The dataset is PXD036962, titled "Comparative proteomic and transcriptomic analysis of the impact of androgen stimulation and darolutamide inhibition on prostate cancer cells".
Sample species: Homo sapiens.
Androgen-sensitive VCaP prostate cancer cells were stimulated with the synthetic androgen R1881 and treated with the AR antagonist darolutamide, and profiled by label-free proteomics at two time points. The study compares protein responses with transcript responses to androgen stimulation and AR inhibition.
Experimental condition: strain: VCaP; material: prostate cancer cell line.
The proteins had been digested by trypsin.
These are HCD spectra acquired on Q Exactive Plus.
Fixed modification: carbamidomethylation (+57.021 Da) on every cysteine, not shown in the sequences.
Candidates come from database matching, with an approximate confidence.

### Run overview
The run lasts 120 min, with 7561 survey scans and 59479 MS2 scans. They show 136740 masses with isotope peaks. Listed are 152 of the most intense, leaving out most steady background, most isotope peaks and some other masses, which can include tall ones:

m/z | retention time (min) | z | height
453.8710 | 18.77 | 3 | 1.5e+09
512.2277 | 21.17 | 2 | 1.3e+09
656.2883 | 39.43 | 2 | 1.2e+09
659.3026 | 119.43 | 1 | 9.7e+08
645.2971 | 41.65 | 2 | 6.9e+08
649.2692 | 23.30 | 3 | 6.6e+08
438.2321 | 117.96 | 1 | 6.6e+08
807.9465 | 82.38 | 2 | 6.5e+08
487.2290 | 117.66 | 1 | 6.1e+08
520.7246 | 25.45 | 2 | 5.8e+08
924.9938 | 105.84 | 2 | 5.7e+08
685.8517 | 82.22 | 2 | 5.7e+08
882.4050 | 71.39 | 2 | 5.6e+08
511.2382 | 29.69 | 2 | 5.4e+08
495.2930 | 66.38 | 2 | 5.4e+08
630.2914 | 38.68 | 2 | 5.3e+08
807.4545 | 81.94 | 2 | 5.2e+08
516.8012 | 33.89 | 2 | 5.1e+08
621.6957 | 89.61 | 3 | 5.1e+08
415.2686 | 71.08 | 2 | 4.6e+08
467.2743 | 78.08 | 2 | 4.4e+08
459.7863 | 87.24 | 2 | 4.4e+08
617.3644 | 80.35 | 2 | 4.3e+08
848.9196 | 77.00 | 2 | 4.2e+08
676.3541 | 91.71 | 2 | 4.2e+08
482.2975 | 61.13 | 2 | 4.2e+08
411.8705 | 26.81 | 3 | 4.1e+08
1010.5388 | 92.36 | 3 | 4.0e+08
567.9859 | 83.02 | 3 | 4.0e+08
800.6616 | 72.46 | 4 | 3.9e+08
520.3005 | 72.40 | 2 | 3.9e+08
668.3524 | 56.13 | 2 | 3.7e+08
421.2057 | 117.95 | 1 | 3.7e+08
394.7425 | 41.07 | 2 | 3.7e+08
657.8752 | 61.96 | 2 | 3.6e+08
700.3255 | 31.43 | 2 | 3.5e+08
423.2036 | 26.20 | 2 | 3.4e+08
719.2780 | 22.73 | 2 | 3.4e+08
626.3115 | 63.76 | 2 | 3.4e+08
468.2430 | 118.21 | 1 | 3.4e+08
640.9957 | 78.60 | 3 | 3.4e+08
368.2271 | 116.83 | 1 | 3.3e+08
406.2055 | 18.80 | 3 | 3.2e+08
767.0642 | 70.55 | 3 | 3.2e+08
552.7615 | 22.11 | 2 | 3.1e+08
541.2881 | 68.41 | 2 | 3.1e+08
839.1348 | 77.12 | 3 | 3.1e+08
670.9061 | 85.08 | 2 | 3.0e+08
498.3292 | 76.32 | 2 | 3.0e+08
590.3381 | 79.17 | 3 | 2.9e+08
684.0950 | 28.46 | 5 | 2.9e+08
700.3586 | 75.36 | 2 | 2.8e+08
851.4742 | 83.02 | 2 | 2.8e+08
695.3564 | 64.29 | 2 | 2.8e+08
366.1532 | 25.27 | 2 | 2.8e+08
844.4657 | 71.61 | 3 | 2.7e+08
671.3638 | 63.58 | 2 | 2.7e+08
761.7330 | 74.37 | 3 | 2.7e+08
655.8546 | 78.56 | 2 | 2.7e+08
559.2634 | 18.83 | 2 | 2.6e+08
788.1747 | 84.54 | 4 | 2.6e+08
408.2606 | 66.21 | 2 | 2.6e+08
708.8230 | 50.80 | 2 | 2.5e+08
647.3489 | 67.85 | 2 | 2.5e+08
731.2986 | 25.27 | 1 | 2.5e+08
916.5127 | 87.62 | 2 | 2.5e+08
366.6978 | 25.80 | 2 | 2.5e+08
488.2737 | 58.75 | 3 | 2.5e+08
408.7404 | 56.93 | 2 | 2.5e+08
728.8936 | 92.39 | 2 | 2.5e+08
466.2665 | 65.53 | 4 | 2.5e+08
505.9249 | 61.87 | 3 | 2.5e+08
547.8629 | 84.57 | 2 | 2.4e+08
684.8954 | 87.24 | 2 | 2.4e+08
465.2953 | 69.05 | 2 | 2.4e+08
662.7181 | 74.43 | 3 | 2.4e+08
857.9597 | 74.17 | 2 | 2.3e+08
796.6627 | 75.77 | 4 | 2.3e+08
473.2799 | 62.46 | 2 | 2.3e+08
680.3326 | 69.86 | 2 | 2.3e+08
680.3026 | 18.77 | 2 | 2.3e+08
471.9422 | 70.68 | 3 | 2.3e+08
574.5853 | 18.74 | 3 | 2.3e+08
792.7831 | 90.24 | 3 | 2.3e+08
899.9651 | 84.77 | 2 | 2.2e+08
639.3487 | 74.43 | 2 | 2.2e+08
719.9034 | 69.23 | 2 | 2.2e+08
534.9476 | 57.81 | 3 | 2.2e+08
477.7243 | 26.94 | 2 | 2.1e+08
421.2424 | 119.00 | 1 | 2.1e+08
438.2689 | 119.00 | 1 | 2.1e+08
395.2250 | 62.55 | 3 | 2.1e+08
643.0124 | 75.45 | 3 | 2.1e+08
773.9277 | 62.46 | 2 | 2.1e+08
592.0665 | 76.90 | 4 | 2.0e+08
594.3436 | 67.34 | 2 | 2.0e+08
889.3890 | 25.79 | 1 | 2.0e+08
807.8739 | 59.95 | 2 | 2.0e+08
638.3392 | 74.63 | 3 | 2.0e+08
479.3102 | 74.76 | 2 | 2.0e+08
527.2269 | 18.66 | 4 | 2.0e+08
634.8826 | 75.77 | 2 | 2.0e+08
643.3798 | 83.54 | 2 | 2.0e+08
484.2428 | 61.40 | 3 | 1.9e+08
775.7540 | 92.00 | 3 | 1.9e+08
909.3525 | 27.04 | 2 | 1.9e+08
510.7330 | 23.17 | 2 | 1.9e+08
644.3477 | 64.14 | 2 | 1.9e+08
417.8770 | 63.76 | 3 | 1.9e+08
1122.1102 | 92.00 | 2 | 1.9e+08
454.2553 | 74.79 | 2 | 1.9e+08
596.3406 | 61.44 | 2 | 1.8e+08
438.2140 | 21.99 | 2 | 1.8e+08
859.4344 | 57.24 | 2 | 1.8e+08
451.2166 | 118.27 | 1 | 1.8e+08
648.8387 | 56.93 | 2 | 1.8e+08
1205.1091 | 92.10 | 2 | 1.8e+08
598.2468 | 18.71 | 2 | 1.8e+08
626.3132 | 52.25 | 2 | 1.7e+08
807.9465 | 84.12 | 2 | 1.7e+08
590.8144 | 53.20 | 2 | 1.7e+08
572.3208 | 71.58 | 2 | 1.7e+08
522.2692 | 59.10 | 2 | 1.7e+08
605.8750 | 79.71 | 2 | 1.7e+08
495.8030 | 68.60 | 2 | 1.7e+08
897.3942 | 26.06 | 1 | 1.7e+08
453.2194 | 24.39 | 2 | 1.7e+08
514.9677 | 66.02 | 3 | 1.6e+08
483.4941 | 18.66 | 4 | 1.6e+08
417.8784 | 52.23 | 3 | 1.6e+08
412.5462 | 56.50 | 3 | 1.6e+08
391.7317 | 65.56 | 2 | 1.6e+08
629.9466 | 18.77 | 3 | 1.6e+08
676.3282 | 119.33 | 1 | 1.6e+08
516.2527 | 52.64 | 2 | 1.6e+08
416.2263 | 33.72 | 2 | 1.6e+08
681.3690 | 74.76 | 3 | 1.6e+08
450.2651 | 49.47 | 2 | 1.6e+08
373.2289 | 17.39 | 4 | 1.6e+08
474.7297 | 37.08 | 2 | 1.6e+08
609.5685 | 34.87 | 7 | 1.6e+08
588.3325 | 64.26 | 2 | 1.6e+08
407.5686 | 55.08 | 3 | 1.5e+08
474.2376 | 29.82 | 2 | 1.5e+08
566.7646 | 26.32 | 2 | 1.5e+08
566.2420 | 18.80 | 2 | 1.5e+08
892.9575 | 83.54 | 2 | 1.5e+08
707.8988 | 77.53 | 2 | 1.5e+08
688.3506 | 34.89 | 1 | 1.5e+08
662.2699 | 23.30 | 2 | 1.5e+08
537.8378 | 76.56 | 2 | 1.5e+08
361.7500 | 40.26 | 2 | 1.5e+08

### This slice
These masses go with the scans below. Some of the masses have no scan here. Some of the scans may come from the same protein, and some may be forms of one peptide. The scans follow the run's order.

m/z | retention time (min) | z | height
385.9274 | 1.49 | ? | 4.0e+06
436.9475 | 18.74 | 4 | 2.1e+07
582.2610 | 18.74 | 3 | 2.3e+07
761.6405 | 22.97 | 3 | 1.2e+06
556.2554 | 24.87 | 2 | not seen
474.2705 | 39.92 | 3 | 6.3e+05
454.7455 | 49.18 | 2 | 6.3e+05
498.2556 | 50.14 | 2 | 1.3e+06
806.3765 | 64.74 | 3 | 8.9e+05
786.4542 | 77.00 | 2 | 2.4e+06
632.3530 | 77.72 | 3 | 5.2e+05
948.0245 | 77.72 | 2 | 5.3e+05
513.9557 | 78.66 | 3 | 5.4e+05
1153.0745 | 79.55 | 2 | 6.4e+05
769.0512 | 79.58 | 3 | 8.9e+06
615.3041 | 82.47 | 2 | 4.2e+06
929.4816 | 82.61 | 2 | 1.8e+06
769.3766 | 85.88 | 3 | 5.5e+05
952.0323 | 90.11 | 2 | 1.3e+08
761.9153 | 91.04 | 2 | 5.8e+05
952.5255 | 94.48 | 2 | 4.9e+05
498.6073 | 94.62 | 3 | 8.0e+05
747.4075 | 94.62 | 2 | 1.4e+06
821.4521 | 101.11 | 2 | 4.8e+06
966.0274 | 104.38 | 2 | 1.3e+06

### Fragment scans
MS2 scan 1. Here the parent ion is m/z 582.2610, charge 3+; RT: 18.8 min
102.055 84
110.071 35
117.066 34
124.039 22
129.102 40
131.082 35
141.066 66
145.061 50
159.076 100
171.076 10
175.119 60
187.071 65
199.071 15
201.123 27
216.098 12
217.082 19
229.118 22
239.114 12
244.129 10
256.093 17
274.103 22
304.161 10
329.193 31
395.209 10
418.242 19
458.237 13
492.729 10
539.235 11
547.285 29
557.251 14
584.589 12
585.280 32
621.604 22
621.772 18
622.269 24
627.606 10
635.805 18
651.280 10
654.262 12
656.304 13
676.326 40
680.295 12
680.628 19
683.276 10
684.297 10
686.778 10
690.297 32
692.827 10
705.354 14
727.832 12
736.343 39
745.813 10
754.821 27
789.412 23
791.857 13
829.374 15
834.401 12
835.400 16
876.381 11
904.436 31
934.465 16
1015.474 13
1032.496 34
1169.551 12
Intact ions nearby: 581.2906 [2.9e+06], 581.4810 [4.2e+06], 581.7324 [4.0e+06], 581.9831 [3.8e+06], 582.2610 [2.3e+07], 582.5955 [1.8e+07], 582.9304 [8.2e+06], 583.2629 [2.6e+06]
Annotation:
y(1) +R 175.119
y(3) +KD 418.242
y(4) +E 547.285
y(5) +E 676.326
y(6) +I 789.412
y(6) 2+ 395.209
y(7) +D 904.436
y(8) +Q 1032.496
y(9) +H 1169.551
y(9) 2+ 585.280
y(10) 2+ +T 635.805
y(11) 2+ +N 692.827
y(12) 2+ +S 736.343
y(14) 2+ +GE 829.374
b(2) +SG 145.061
b(3) +E 274.103
y(8)-NH3 1015.474
y(12)-NH3 2+ 727.832
y(13)-H2O 2+ 791.857
b(3)-H2O 256.093
a(2) 117.066
immonium E 102.055
immonium H 110.071
Interpretation: SGESNTHQDIEEKDR
Chance of being right: 0.99
Source protein: ATP-dependent clpX-like chaperone, mitochondrial (CLPX, O76031)

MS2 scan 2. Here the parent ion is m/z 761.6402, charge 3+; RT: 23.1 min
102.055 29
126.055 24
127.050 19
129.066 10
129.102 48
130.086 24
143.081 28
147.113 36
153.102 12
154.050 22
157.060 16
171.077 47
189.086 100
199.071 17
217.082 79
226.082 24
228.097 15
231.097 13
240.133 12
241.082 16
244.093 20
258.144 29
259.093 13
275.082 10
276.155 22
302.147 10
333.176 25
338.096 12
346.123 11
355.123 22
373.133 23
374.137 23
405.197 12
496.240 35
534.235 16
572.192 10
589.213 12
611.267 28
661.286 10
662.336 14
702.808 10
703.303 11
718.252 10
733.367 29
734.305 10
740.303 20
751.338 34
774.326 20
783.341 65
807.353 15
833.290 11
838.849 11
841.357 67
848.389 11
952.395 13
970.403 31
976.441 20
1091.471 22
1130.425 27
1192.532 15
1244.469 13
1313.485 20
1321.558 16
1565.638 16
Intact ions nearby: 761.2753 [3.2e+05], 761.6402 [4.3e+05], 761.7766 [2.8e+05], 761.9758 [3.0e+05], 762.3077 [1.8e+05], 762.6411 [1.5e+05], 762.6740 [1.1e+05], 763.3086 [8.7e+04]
Annotation:
y(1) +K 147.113
y(2) +E 276.155
y(3) +E 405.197
y(4) +E 534.235
y(5) +K 662.336
y(6) +A 733.367
y(7) +N(deam) 848.389
y(8) +Q 976.441
y(9) +D 1091.471
y(10) +T 1192.532
y(11) +E 1321.558
y(11) 2+ 661.286
y(13) +PM(ox) 1565.638
y(13) 2+ 783.341
b(2) +SE 217.082
b(3) +E 346.123
b(5) +NE 589.213
b(6) +E 718.252
y(1)-H2O 129.102
y(1)-NH3 130.086
y(2)-H2O 258.144
y(13)-CH4SO 2+ 751.338
y(13)-H2O 2+ 774.326
y(14)-H2O 2+ 838.849
b(2)-H2O 199.071
b(5)-NH3 572.192
a(2) 189.086
precursor-CH4SO 3+ 740.303
int(EN-H2O) 226.082
int(ET) 231.097
int(EE-H2O) 241.082
int(EN) 244.093
int(EE) 259.093
int(EEN-H2O) 355.123
int(EEN) 373.133
int(EPM(ox)) 374.137
immonium E 102.055
Interpretation: SEENEEPM(ox)ETDQN(deam)AKEEEK
Chance of being right: 0.98
Source protein: Heat shock 70 kDa protein 4 (HSPA4, P34932)

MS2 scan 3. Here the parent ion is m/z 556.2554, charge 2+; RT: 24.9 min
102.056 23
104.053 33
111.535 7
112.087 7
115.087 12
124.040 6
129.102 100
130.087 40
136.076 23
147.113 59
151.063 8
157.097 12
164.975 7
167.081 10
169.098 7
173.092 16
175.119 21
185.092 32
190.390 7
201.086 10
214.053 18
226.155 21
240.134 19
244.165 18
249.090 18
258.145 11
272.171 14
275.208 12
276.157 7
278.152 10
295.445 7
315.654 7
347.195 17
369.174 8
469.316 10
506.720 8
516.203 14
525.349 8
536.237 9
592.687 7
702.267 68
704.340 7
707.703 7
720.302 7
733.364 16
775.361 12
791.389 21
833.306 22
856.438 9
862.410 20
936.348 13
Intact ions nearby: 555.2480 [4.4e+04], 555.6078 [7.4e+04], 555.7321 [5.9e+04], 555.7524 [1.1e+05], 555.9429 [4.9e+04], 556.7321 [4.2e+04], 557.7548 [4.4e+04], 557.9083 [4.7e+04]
Annotation:
y(1) +K 147.113
y(2) +E 276.157
y(3) +A 347.195
y(7) 733.364
y(8) +E 862.410
b(2) +TM(ox) 249.090
y(1)-H2O 129.102
y(1)-NH3 130.087
y(2)-H2O 258.145
b(2)-CH4SO 185.092
immonium E 102.056
immonium M 104.053
Interpretation: TM(ox)ESGLEAEK via the M+1 peak
Chance of being right: 0.99
Source protein: Ras association domain-containing protein 8 (RASSF8, Q8NHQ8)

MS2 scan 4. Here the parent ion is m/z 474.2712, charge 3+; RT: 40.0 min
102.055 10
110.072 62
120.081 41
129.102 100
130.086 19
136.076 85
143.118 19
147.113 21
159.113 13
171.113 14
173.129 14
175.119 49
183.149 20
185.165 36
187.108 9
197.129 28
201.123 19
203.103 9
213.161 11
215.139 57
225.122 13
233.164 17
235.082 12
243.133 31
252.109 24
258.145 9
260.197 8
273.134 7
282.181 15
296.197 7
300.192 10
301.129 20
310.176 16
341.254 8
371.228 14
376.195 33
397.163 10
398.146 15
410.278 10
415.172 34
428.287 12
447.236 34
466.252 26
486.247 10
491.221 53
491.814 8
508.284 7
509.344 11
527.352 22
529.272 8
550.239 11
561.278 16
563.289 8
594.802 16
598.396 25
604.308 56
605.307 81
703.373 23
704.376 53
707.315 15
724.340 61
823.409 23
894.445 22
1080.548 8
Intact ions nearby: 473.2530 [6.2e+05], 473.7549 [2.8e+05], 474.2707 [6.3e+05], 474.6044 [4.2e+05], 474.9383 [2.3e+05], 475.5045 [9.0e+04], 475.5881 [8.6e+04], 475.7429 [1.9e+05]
Annotation:
y(1) +K 147.113
y(2) +Y 310.176
y(3) +H 447.236
y(4) +N 561.278
y(5) +Y 724.340
y(6) +V 823.409
y(7) +A 894.445
y(9) +SV 1080.548
b(3) +KVL 341.254
b(4) +S 428.287
b(5) +V 527.352
b(6) +A 598.396
y(1)-H2O 129.102
y(1)-NH3 130.086
y(5)-NH3 707.315
b(4)-H2O 410.278
b(5)-H2O 509.344
int(SVA) 258.145
int(VLS-H2O) 282.181
int(VLS) 300.192
int(LSVA) 371.228
int(YNH) 415.172
immonium H 110.072
immonium Y 136.076
Interpretation: KVLSVAVYNHYK
Chance of being right: 0.99
Source protein: ATP-dependent clpX-like chaperone, mitochondrial (CLPX, O76031)

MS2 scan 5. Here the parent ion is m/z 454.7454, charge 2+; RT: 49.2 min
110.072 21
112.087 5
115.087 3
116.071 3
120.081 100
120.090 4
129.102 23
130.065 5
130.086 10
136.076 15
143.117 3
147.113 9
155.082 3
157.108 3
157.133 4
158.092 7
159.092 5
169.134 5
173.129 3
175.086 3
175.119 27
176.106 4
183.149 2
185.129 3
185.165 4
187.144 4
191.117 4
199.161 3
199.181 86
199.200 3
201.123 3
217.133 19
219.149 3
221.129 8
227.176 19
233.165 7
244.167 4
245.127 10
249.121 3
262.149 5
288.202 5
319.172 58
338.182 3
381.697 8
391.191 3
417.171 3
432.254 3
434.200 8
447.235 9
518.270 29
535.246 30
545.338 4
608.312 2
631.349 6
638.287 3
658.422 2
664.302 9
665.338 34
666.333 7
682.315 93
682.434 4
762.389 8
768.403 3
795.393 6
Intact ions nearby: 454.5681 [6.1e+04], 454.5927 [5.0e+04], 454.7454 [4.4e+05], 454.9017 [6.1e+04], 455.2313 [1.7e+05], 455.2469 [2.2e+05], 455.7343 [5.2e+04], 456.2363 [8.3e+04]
Annotation:
y(1) +R 175.119
y(2) +S 262.149
y(3) +G 319.172
y(4) +D 434.200
y(5) +T 535.246
y(6) +F 682.315
y(7) +I 795.393
b(2) +LI 227.176
y(1)-H2O 157.108
y(1)-NH3 158.092
y(2)-NH3 245.127
y(4)-NH3 417.171
y(6)-H2O 664.302
a(2) 199.181
int(FT-CO) 221.129
int(FT) 249.121
immonium R-NH3 112.087
immonium F 120.081
Interpretation: LIFTDGSR
Chance of being right: 0.99
Source protein: Phosphoglucomutase-1 (PGM1, P36871)

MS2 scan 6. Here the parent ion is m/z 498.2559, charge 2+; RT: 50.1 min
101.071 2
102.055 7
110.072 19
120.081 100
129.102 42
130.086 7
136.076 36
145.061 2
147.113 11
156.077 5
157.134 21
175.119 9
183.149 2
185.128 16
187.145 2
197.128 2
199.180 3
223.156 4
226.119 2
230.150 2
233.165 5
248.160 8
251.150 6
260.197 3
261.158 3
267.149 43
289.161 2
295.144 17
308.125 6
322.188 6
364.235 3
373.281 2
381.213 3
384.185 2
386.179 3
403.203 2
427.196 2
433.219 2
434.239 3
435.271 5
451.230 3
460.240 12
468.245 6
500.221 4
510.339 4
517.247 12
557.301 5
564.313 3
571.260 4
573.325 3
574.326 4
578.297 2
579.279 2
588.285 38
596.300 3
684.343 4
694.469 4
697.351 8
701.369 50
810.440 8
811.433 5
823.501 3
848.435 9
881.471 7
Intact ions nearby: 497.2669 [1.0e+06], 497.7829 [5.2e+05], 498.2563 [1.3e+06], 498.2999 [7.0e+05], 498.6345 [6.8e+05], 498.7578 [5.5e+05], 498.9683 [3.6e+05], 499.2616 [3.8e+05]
Annotation:
y(1) +R 175.119
y(2) +N 289.161
y(3) +N 403.203
y(4) +N 517.247
y(5) +A 588.285
y(6) +L 701.369
y(7) +F 848.435
b(2) +FF 295.144
y(3)-NH3 386.179
y(4)-NH3 500.221
y(5)-NH3 571.260
y(6)-NH3 684.343
a(2) 267.149
int(LA-CO) 157.134
int(LA) 185.128
int(FL-CO) 233.165
int(FL) 261.158
immonium F 120.081
Interpretation: FFLANNNR
Chance of being right: 0.99
Source protein: Mitochondrial ribosome-associated GTPase 2 (MTG2, Q9H4K7)

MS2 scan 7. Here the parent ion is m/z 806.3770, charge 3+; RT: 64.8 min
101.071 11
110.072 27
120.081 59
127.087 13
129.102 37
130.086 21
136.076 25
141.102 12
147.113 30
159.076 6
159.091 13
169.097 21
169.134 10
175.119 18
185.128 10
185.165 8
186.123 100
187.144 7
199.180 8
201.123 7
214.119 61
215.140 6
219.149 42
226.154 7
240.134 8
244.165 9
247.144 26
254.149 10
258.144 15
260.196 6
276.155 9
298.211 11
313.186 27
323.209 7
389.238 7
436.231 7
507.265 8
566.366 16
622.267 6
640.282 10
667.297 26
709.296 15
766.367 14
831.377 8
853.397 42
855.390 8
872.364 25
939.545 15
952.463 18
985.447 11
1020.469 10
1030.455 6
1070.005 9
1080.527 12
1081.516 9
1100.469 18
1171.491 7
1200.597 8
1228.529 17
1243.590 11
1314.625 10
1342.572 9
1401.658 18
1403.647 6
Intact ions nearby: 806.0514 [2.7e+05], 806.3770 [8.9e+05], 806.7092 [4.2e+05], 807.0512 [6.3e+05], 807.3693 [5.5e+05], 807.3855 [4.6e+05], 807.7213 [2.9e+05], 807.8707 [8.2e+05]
Annotation:
y(1) +R 175.119
y(3) +FN 436.231
y(4) +A 507.265
y(5) +C 667.297
y(6) +V 766.367
y(7) +S 853.397
y(8) +V 952.463
y(9) +Q 1080.527
y(10) +Y 1243.590
y(11) +A 1314.625
y(12) +S 1401.658
b(2) +NV 214.119
b(3) +V 313.186
a(2) 186.123
int(SA) 159.076
int(VF-CO) 219.149
int(VF) 247.144
immonium Q 101.071
immonium H 110.072
immonium F 120.081
immonium Y 136.076
Interpretation: NVVFVDM(ox)GHSAYQVSVCAFNR via the M+1 peak
Chance of being right: 0.99
Source protein: Heat shock 70 kDa protein 4 (HSPA4, P34932)

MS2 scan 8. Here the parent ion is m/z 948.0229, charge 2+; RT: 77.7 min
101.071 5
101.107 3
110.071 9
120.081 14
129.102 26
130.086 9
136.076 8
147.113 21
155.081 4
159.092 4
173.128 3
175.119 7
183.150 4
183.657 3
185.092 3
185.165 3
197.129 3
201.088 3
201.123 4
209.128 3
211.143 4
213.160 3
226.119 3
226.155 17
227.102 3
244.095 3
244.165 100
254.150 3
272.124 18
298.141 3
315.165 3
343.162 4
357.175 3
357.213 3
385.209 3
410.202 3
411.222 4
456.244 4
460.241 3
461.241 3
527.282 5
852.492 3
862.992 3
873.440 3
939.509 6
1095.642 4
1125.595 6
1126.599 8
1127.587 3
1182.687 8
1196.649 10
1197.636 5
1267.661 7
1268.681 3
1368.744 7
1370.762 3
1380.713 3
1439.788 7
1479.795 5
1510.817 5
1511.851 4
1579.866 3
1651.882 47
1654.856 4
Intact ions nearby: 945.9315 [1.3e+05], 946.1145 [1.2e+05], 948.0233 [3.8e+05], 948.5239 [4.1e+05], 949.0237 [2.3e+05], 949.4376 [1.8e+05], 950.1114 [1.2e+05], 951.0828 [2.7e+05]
Annotation:
y(1) +K 147.113
y(2) +P 244.165
y(4) +TD 460.241
y(10) 1095.642
y(11) +S 1182.687
y(12) +W 1368.744
y(13) +A 1439.788
y(14) +A 1510.817
b(3) +GDV 272.124
b(4) +L 385.209
b(5) +A 456.244
b(6) +A 527.282
b(11) 1126.599
b(16) 1651.882
y(1)-H2O 129.102
y(1)-NH3 130.086
y(2)-H2O 226.155
a(4) 357.213
precursor-NH3 2+ 939.509
int(VT-CO) 173.128
int(PL-CO) 183.150
int(VL-CO) 185.165
int(VT) 201.123
int(PL) 211.143
int(VL) 213.160
immonium K 101.107
immonium W 159.092
Interpretation: GDVLAAWSGIRPLVTDPK
Chance of being right: 0.99
Source protein: Glycerol-3-phosphate dehydrogenase, mitochondrial (GPD2, P43304)

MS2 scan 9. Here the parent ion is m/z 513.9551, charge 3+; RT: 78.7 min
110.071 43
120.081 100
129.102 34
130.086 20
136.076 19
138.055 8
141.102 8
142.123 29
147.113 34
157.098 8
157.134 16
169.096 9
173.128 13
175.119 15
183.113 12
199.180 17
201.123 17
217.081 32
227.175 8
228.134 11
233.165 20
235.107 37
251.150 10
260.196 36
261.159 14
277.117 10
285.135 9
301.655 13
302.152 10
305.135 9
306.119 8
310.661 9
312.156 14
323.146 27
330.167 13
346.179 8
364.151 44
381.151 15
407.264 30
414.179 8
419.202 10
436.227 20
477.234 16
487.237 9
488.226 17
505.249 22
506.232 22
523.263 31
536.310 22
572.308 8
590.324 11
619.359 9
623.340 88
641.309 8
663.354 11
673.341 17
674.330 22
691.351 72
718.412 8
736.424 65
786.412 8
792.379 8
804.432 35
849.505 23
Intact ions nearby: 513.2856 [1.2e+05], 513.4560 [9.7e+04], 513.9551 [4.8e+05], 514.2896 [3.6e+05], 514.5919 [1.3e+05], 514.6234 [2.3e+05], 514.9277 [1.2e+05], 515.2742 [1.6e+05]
Annotation:
y(1) +K 147.113
y(2) +L 260.196
y(3) +F 407.264
y(4) +E 536.310
y(5) +S 623.340
y(6) +L 736.424
y(7) +L 849.505
b(3) +QGH 323.146
b(4) +I 436.227
b(5) +S 523.263
b(6) 2+ +P 310.661
b(7) +A 691.351
b(7) 2+ 346.179
b(8) +L 804.432
y(1)-H2O 129.102
y(1)-NH3 130.086
y(6)-H2O 718.412
b(3)-H2O 305.135
b(3)-NH3 306.119
b(4)-NH3 419.202
b(5)-H2O 505.249
b(5)-NH3 506.232
b(6)-H2O 2+ 301.655
b(7)-H2O 673.341
b(7)-NH3 674.330
a(7) 663.354
int(PA-CO) 141.102
int(PA) 169.096
int(IS-CO) 173.128
int(IS-H2O) 183.113
int(LL-CO) 199.180
int(IS) 201.123
int(SE) 217.081
int(LL) 227.175
int(FL-CO) 233.165
int(HI) 251.150
int(FL) 261.159
int(EF) 277.117
int(LSE-H2O) 312.156
int(LSE) 330.167
int(SEF) 364.151
int(LSEF) 477.234
immonium H 110.071
immonium F 120.081
Interpretation: QGHISPALLSEFLK
Chance of being right: 0.99
Source protein: Cytochrome b5 reductase 4 (CYB5R4, Q7L1T6)

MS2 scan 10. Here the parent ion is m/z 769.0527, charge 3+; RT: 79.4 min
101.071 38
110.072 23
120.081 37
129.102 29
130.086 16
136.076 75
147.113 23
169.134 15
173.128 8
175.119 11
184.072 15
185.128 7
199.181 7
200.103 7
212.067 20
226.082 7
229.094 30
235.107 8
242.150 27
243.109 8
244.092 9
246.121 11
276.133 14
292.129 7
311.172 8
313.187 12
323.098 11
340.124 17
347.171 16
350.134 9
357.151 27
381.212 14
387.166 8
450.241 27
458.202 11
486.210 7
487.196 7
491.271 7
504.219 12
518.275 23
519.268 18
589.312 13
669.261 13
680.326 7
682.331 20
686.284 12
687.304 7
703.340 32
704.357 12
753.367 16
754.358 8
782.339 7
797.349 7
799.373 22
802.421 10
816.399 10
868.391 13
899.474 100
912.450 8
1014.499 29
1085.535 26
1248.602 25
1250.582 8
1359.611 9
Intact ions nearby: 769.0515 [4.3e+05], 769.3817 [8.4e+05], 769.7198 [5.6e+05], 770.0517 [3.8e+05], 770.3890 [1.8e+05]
Annotation:
y(1) +K 147.113
y(3) +YA 381.212
y(4) +H 518.275
y(5) +A 589.312
y(7) +VN 802.421
y(8) +P 899.474
y(8) 2+ 450.241
y(9) +D 1014.499
y(10) +A 1085.535
y(11) +Y 1248.602
b(2) +NN 229.094
b(3) +Q 357.151
b(4) +F 504.219
b(7) +QAL 816.399
y(1)-H2O 129.102
y(1)-NH3 130.086
y(12)-NH3 2+ 680.326
b(2)-NH3 212.067
b(3)-NH3 340.124
b(4)-H2O 486.210
b(4)-NH3 487.196
b(6)-NH3 686.284
b(7)-NH3 799.373
b(8)-NH3 912.450
int(AL) 185.128
int(QA) 200.103
int(YA) 235.107
int(LQ) 242.150
int(NQ) 243.109
int(QF) 276.133
int(QY) 292.129
int(PVN) 311.172
int(QAL) 313.187
int(FQA) 347.171
int(YAD) 350.134
int(PVNAH) 519.268
int(PVNAHY) 682.331
immonium Q 101.071
immonium H 110.072
immonium F 120.081
immonium Y 136.076
Interpretation: NNQFQALLQYADPVNAHYAK
Chance of being right: 0.99
Source protein: Polypyrimidine tract-binding protein 3 (PTBP3, O95758)

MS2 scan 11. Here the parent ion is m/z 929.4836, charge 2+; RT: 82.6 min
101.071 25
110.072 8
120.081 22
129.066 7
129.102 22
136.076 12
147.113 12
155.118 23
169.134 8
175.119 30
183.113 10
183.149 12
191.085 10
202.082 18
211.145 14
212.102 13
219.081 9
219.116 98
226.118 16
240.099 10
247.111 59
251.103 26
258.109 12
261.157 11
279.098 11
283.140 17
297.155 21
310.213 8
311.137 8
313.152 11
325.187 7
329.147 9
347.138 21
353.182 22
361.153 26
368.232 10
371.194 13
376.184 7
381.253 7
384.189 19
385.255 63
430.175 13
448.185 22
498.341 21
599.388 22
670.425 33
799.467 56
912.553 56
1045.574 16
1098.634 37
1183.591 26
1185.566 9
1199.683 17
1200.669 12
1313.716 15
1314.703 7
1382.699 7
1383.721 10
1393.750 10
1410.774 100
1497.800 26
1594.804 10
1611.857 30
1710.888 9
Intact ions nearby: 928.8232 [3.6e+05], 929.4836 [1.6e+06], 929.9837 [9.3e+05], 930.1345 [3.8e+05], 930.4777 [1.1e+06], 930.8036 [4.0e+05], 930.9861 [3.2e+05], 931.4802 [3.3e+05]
Annotation:
y(1) +R 175.119
y(3) +PL 385.255
y(4) +L 498.341
y(5) +T 599.388
y(6) +A 670.425
y(7) +E 799.467
y(8) +I 912.553
y(9) +W 1098.634
y(10) +T 1199.683
y(11) +N 1313.716
y(12) +P 1410.774
y(13) +S 1497.800
y(14) +N 1611.857
b(2) +M(ox)V 247.111
b(3) +N 361.153
b(4) +S 448.185
y(3)-NH3 368.232
y(12)-NH3 1393.750
y(14)-NH3 1594.804
b(2)-CH4SO 183.113
b(3)-CH4SO 297.155
b(4)-CH4SO 384.189
b(4)-H2O 430.175
a(2) 219.116
int(LP-CO) 183.149
int(NS) 202.082
int(LP) 211.145
int(PN) 212.102
int(PNT) 313.152
Interpretation: M(ox)VNSPNTWIEATLPLR
Chance of being right: 0.99
Source protein: Synaptotagmin-like protein 2 (SYTL2, Q9HCH5)

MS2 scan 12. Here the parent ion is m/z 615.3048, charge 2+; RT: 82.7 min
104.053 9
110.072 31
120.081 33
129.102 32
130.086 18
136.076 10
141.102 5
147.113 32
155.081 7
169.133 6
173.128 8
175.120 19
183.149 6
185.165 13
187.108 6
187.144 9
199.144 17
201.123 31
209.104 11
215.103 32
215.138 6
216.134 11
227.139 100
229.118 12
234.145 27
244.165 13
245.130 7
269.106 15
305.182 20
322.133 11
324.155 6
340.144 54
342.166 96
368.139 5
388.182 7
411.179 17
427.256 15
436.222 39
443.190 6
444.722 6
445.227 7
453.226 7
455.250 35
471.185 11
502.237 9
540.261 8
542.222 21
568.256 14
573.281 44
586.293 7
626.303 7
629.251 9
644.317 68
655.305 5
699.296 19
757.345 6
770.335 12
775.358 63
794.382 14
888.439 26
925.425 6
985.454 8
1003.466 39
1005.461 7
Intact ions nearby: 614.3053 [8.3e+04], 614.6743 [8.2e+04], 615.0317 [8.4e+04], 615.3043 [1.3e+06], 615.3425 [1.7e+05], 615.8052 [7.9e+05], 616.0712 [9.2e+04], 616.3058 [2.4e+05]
Annotation:
y(1) +K 147.113
y(2) +S 234.145
y(3) +A 305.182
y(4) +M 436.222
y(5) +H 573.281
y(6) +A 644.317
y(7) +M 775.358
y(7) 2+ 388.182
y(8) +L 888.439
y(8) 2+ 444.722
y(9) +D 1003.466
y(9) 2+ 502.237
b(2) +(fo)-VV 227.139
b(3) +D 342.166
b(4) +L 455.250
b(5) +M 586.293
b(7) +AH 794.382
b(8) +M 925.425
y(1)-H2O 129.102
y(1)-NH3 130.086
y(2)-H2O 216.134
y(6)-H2O 626.303
y(7)-H2O 757.345
y(9)-H2O 985.454
b(3)-H2O 324.155
a(2) 199.144
a(4) 427.256
int(VD-CO) 187.108
int(DL-CO) 201.123
int(AH) 209.104
int(VD) 215.103
int(DL) 229.118
int(LM) 245.130
int(HM) 269.106
int(MAH) 340.144
int(AHMA) 411.179
int(LMAH) 453.226
int(MAHM) 471.185
immonium M 104.053
immonium H 110.072
y(8) 2+ isotope 445.227
Interpretation: (fo)-VVDLMAHMASK
Chance of being right: 0.85
Source protein: Glyceraldehyde-3-phosphate dehydrogenase (GAPDH, P04406)

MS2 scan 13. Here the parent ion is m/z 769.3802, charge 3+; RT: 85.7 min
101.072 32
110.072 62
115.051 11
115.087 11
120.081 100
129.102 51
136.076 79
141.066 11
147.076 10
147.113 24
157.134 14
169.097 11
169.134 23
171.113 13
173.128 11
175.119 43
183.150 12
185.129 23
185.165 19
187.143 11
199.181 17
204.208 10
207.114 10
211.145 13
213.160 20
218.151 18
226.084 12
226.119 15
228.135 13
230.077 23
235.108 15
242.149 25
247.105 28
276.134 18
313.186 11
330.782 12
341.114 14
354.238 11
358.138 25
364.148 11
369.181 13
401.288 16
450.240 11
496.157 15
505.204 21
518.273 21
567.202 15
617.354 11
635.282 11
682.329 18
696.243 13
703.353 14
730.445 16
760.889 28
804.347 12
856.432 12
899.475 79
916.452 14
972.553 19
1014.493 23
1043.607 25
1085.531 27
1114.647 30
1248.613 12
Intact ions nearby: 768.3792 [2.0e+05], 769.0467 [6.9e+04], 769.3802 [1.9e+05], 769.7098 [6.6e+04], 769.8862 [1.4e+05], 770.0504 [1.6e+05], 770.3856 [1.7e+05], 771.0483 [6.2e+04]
Against scan 10, the neutral mass is about 0.98 Da heavier. Shared peaks include that scan's y(1), y(4), y(8), y(8) 2+, y(9), y(10) and y(11). Moved by the same mass: scan 10's b(2) to 230.077, b(3) to 358.138, b(4) to 505.204.
Annotation:
y(1) +K 147.113
y(2) +A 218.151
y(4) +HY 518.273
y(6) +NA 703.353
y(8) +PV 899.475
y(8) 2+ 450.240
y(9) +D 1014.493
y(10) +A 1085.531
y(11) +Y 1248.613
b(2) +NN(deam) 230.077
b(3) +Q 358.138
b(4) +F 505.204
y(1)-H2O 129.102
b(3)-NH3 341.114
int(AL-CO) 157.134
int(AL) 185.129
int(YA-CO) 207.114
int(YA) 235.108
int(LQ) 242.149
int(QF) 276.134
int(QAL) 313.186
int(PVNAHY) 682.329
immonium Q 101.072
immonium H 110.072
immonium F 120.081
immonium Y 136.076
Interpretation: NN(deam)QFQALLQYADPVNAHYAK
Chance of being right: 0.65
Other contenders: N(deam)NQFQALLQYADPVNAHYAK, probability 0.30
The fragments leave the site open.
Source protein: Polypyrimidine tract-binding protein 3 (PTBP3, O95758)

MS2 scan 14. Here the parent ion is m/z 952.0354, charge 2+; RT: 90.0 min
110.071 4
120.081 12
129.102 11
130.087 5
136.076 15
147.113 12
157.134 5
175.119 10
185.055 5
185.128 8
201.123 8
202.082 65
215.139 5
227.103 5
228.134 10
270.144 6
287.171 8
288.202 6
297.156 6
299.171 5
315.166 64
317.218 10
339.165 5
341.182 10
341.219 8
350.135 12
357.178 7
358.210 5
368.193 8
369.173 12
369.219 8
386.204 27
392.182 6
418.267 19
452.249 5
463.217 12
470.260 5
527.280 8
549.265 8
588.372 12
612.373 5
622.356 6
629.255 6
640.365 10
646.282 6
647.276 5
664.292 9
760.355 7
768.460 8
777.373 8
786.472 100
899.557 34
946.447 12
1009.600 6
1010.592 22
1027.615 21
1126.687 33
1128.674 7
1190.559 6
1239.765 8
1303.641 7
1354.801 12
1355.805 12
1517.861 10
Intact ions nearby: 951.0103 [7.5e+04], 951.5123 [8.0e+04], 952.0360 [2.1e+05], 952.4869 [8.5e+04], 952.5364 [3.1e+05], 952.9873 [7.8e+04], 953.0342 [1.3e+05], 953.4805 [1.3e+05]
Annotation:
y(1) +K 147.113
y(3) +GI 317.218
y(4) +T 418.267
y(6) +GL 588.372
y(8) +PT 786.472
y(9) +L 899.557
y(10) +Q 1027.615
y(11) +V 1126.687
y(12) +I 1239.765
y(13) +D 1354.801
y(14) +Y 1517.861
b(2) +SN 202.082
b(3) +L 315.166
b(4) +A 386.204
b(5) +Y 549.265
b(6) +D 664.292
b(7) +I 777.373
y(1)-H2O 129.102
y(1)-NH3 130.087
y(8)-H2O 768.460
y(10)-H2O 1009.600
y(10)-NH3 1010.592
b(2)-NH3 185.055
b(3)-H2O 297.156
b(4)-H2O 368.193
b(4)-NH3 369.173
b(6)-H2O 646.282
b(7)-NH3 760.355
a(3) 287.171
a(4) 358.210
int(LA-CO) 157.134
int(LA) 185.128
int(LT) 215.139
int(NL) 228.134
int(NLA) 299.171
int(IVQ) 341.219
int(AYD) 350.135
int(YDI) 392.182
int(LAYD) 463.217
int(PTGLT) 470.260
int(PTGLTG) 527.280
immonium Y 136.076
y(13) isotope 1355.805
Interpretation: SNLAYDIVQLPTGLTGIK
Chance of being right: 0.90
Source protein: Heat shock 70 kDa protein 4 (HSPA4, P34932)

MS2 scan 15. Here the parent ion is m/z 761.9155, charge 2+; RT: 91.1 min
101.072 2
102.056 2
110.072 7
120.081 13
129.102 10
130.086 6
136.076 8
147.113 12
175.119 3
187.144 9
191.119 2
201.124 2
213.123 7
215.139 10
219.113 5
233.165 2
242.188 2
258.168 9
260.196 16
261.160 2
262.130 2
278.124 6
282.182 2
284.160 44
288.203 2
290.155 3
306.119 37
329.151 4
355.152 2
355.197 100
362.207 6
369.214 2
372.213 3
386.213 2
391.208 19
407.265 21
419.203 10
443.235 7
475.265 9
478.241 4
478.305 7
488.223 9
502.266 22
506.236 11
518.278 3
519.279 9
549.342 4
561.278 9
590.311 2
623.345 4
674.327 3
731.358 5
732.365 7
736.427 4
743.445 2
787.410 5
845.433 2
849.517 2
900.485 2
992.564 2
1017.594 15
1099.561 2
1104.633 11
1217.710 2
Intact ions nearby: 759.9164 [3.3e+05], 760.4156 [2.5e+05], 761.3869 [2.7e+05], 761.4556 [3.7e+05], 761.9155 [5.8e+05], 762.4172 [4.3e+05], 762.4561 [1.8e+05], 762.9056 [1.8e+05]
Against scan 9, the neutral mass is about 17.03 Da lighter. Recurring here: that scan's y(1), y(2), y(3), y(5), y(6) and y(7). Shifted by that mass: that scan's b(3) to 306.119, b(4) to 419.203, b(5) to 506.236, b(7) to 674.327, b(8) to 787.410.
Annotation:
y(1) +K 147.113
y(2) +L 260.196
y(3) +F 407.265
y(5) +SE 623.345
y(6) +L 736.427
y(7) +L 849.517
y(9) +PA 1017.594
y(10) +S 1104.633
y(11) +I 1217.710
b(3) +(pyro)-QGH 306.119
b(4) +I 419.203
b(5) +S 506.236
b(7) +PA 674.327
b(8) +L 787.410
b(9) +L 900.485
y(1)-H2O 129.102
y(1)-NH3 130.086
y(2)-H2O 242.188
y(4)-NH3 519.279
b(5)-H2O 488.223
b(7)-NH3 2+ 329.151
a(3) 278.124
a(4) 391.208
a(5) 478.241
int(PAL) 282.182
int(ISPA) 369.214
immonium Q 101.072
immonium E 102.056
immonium H 110.072
immonium F 120.081
Interpretation: (pyro)-QGHISPALLSEFLK
Chance of being right: 0.99
Source protein: Cytochrome b5 reductase 4 (CYB5R4, Q7L1T6)

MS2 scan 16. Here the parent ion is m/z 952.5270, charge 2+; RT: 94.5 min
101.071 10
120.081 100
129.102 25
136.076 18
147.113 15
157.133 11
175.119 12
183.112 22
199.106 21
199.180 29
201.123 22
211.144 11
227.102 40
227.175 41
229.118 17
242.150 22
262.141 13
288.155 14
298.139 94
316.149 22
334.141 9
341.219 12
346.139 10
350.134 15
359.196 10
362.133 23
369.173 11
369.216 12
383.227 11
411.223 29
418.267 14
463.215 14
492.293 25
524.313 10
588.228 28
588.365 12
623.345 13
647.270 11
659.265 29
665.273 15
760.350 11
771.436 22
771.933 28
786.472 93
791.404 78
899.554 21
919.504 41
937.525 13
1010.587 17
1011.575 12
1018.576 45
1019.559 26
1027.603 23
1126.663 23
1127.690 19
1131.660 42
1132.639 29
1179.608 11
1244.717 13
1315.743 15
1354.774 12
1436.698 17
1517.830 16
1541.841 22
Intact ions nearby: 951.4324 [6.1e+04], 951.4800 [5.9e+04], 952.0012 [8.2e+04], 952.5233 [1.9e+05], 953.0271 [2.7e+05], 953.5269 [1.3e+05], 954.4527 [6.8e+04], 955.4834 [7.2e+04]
Relative to scan 14, this peptide measures about 0.98 Da heavier. Recurring here: scan 14's y(4), y(6), y(8), y(9), y(10), y(11), y(13) and y(14). Moved by the same mass: that scan's b(3) to 316.149, b(6) to 665.273.
Annotation:
y(1) +K 147.113
y(4) +TGI 418.267
y(6) +GL 588.365
y(8) +PT 786.472
y(9) +L 899.554
y(10) +Q 1027.603
y(11) +V 1126.663
y(13) +DI 1354.774
y(14) +Y 1517.830
b(3) +SN(deam)L 316.149
b(6) +AYD 665.273
y(1)-H2O 129.102
y(10)-NH3 1010.587
b(3)-H2O 298.139
b(4)-H2O 369.173
b(6)-H2O 647.270
b(7)-H2O 760.350
a(3) 288.155
int(AYD) 350.134
int(N(deam)LAY) 463.215
immonium Q 101.071
immonium Y 136.076
Interpretation: SN(deam)LAYDIVQLPTGLTGIK
Chance of being right: 0.98
Source protein: Heat shock 70 kDa protein 4 (HSPA4, P34932)

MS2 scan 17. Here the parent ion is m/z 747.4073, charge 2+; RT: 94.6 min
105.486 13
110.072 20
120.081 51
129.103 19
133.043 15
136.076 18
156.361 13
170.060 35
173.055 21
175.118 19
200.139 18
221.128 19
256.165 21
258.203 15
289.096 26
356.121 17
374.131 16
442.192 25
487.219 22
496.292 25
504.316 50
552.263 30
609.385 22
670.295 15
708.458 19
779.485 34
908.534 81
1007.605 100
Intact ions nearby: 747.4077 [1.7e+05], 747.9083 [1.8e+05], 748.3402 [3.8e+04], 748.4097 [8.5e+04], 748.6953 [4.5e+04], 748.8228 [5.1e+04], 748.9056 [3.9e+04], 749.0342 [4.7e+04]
Annotation:
y(1) +R 175.118
y(4) +HLA 496.292
y(5) +L 609.385
y(6) +V 708.458
y(7) +A 779.485
y(8) +E 908.534
y(9) +V 1007.605
b(2) +DG 173.055
b(4) +SN 374.131
b(5) +I 487.219
b(4)-H2O 356.121
immonium H 110.072
Interpretation: DGSNIVEAVLHLAR
Chance of being right: 0.99
Source protein: Ras and EF-hand domain-containing protein (RASEF, Q8IZ41)

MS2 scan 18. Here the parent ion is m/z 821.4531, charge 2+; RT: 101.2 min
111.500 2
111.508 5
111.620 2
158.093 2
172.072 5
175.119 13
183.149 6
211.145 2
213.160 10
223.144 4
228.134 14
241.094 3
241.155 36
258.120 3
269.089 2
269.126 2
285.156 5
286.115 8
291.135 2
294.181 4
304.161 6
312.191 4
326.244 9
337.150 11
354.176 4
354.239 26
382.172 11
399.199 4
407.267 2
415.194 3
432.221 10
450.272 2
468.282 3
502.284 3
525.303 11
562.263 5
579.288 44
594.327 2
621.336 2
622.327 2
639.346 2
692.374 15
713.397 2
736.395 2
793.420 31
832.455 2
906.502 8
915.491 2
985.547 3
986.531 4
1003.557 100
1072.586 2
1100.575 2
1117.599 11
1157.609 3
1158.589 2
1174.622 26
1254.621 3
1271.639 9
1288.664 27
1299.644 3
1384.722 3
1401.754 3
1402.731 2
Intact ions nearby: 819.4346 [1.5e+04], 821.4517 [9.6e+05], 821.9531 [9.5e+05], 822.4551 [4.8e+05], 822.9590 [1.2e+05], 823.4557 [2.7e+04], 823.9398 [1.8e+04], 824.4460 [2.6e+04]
Annotation:
y(1) +R 175.119
y(2) +E 304.161
y(3) +Q 432.221
y(4) +F 579.288
y(5) +I 692.374
y(6) +T 793.420
y(7) +I 906.502
y(8) +P 1003.557
y(8) 2+ 502.284
y(9) +N 1117.599
y(10) +G 1174.622
y(11) +N 1288.664
y(12) +I 1401.754
b(2) +(fo)-LV 241.155
b(3) +I 354.239
b(4) +N 468.282
b(5) +G 525.303
b(6) +N 639.346
b(7) +P 736.395
y(1)-NH3 158.093
y(3)-NH3 415.194
y(4)-NH3 562.263
y(8)-H2O 985.547
y(8)-NH3 986.531
y(9)-NH3 1100.575
y(11)-NH3 1271.639
y(12)-NH3 1384.722
b(2)-H2O 223.144
b(4)-H2O 450.272
b(6)-H2O 621.336
b(8)-NH3 832.455
a(2) 213.160
a(3) 326.244
int(NG) 172.072
int(PI-CO) 183.149
int(PI) 211.145
int(IN) 228.134
int(GNP) 269.126
int(ING) 285.156
int(NGN) 286.115
int(PIT-H2O) 294.181
int(PIT) 312.191
int(INGN) 399.199
Interpretation: (fo)-LVINGNPITIFQER
Chance of being right: 0.75
Source protein: Glyceraldehyde-3-phosphate dehydrogenase (GAPDH, P04406), if the peptide is right

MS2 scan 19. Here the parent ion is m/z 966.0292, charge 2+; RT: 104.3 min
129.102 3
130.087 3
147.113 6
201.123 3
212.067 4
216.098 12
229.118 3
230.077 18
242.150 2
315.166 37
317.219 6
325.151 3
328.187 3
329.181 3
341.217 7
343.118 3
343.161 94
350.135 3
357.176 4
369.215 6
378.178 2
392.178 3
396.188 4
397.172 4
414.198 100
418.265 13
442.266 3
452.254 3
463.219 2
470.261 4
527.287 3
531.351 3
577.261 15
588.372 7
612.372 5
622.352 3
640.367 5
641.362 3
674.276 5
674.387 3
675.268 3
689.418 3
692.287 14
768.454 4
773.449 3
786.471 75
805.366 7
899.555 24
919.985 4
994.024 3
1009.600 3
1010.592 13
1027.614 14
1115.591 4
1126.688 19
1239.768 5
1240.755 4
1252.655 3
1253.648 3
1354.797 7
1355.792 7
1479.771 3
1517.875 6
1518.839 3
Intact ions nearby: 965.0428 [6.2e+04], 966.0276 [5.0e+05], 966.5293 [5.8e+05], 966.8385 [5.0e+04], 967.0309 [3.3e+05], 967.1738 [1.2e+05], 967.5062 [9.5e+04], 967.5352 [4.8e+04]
Compared with scan 14, the neutral mass is about 27.99 Da heavier. Recurring here: scan 14's y(4), y(6), y(8), y(9), y(10), y(11), y(12) and y(13). Moved by the same mass: that scan's b(2) to 230.077, b(3) to 343.161, b(4) to 414.198, b(5) to 577.261, b(6) to 692.287.
Annotation:
y(1) +K 147.113
y(3) +GI 317.219
y(4) +T 418.265
y(5) +L 531.351
y(6) +G 588.372
y(7) +T 689.418
y(8) +P 786.471
y(9) +L 899.555
y(10) +Q 1027.614
y(11) +V 1126.688
y(12) +I 1239.768
y(13) +D 1354.797
b(2) +(fo)-SN 230.077
b(3) +L 343.161
b(4) +A 414.198
b(5) +Y 577.261
b(6) +D 692.287
b(7) +I 805.366
y(1)-H2O 129.102
y(1)-NH3 130.087
y(8)-H2O 768.454
y(10)-H2O 1009.600
y(10)-NH3 1010.592
b(2)-H2O 212.067
b(3)-H2O 325.151
b(4)-H2O 396.188
b(4)-NH3 397.172
b(6)-H2O 674.276
b(6)-NH3 675.268
a(3) 315.166
int(DI-CO) 201.123
int(DI) 229.118
int(QL) 242.150
int(DIV) 328.187
int(GLTG) 329.181
int(IVQ) 341.217
int(AYD) 350.135
int(LPTG) 369.215
int(YDI) 392.178
int(LAYD) 463.219
int(PTGLT) 470.261
y(13) isotope 1355.792
Interpretation: (fo)-SNLAYDIVQLPTGLTGIK
Chance of being right: 0.85
Source protein: Heat shock 70 kDa protein 4 (HSPA4, P34932)

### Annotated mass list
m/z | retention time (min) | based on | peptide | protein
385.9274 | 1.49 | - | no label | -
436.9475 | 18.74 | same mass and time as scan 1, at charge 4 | SGESNTHQDIEEKDR | CLPX
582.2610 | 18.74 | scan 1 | SGESNTHQDIEEKDR | CLPX
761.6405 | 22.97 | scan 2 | SEENEEPM(ox)ETDQN(deam)AKEEEK | HSPA4
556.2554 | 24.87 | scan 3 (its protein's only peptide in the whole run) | TM(ox)ESGLEAEK via the M+1 peak | RASSF8 (rests on one peptide)
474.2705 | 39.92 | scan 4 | KVLSVAVYNHYK | CLPX
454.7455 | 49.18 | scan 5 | LIFTDGSR | PGM1
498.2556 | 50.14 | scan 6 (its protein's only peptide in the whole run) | FFLANNNR | MTG2 (rests on one peptide)
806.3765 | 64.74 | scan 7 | NVVFVDM(ox)GHSAYQVSVCAFNR via the M+1 peak | HSPA4
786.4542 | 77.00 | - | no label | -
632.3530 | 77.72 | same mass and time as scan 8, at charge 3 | GDVLAAWSGIRPLVTDPK | GPD2
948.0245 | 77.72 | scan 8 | GDVLAAWSGIRPLVTDPK | GPD2
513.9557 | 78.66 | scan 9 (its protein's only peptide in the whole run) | QGHISPALLSEFLK | CYB5R4 (rests on one peptide)
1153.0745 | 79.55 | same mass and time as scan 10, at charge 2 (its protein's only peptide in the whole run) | NNQFQALLQYADPVNAHYAK | PTBP3 (rests on one peptide)
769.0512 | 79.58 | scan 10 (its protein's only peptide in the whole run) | NNQFQALLQYADPVNAHYAK | PTBP3 (rests on one peptide)
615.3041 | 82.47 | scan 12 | (fo)-VVDLMAHMASK | GAPDH
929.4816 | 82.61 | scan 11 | M(ox)VNSPNTWIEATLPLR | SYTL2
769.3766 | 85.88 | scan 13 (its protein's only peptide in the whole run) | NN(deam)QFQALLQYADPVNAHYAK (site uncertain) | PTBP3 (rests on one peptide)
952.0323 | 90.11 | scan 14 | SNLAYDIVQLPTGLTGIK | HSPA4
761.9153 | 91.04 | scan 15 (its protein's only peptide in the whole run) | (pyro)-QGHISPALLSEFLK | CYB5R4 (rests on one peptide)
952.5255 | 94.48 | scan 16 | SN(deam)LAYDIVQLPTGLTGIK | HSPA4
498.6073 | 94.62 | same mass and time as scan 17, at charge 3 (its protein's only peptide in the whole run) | DGSNIVEAVLHLAR | RASEF (rests on one peptide)
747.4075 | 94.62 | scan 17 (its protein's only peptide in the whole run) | DGSNIVEAVLHLAR | RASEF (rests on one peptide)
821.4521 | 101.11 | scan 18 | (fo)-LVINGNPITIFQER (uncertain) | GAPDH, if the peptide is right
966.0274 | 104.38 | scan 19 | (fo)-SNLAYDIVQLPTGLTGIK | HSPA4

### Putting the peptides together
- Scans 1 and 4: 2 peptides of ATP-dependent clpX-like chaperone, mitochondrial (CLPX, O76031). These scans cover residues 188-199 and 463-477 of its 633 residues.
- Scans 2, 7, 14, 16 and 19: 3 peptides of Heat shock 70 kDa protein 4 (HSPA4, P34932). These scans cover residues 85-102, 197-217 and 503-521 of its 840 residues.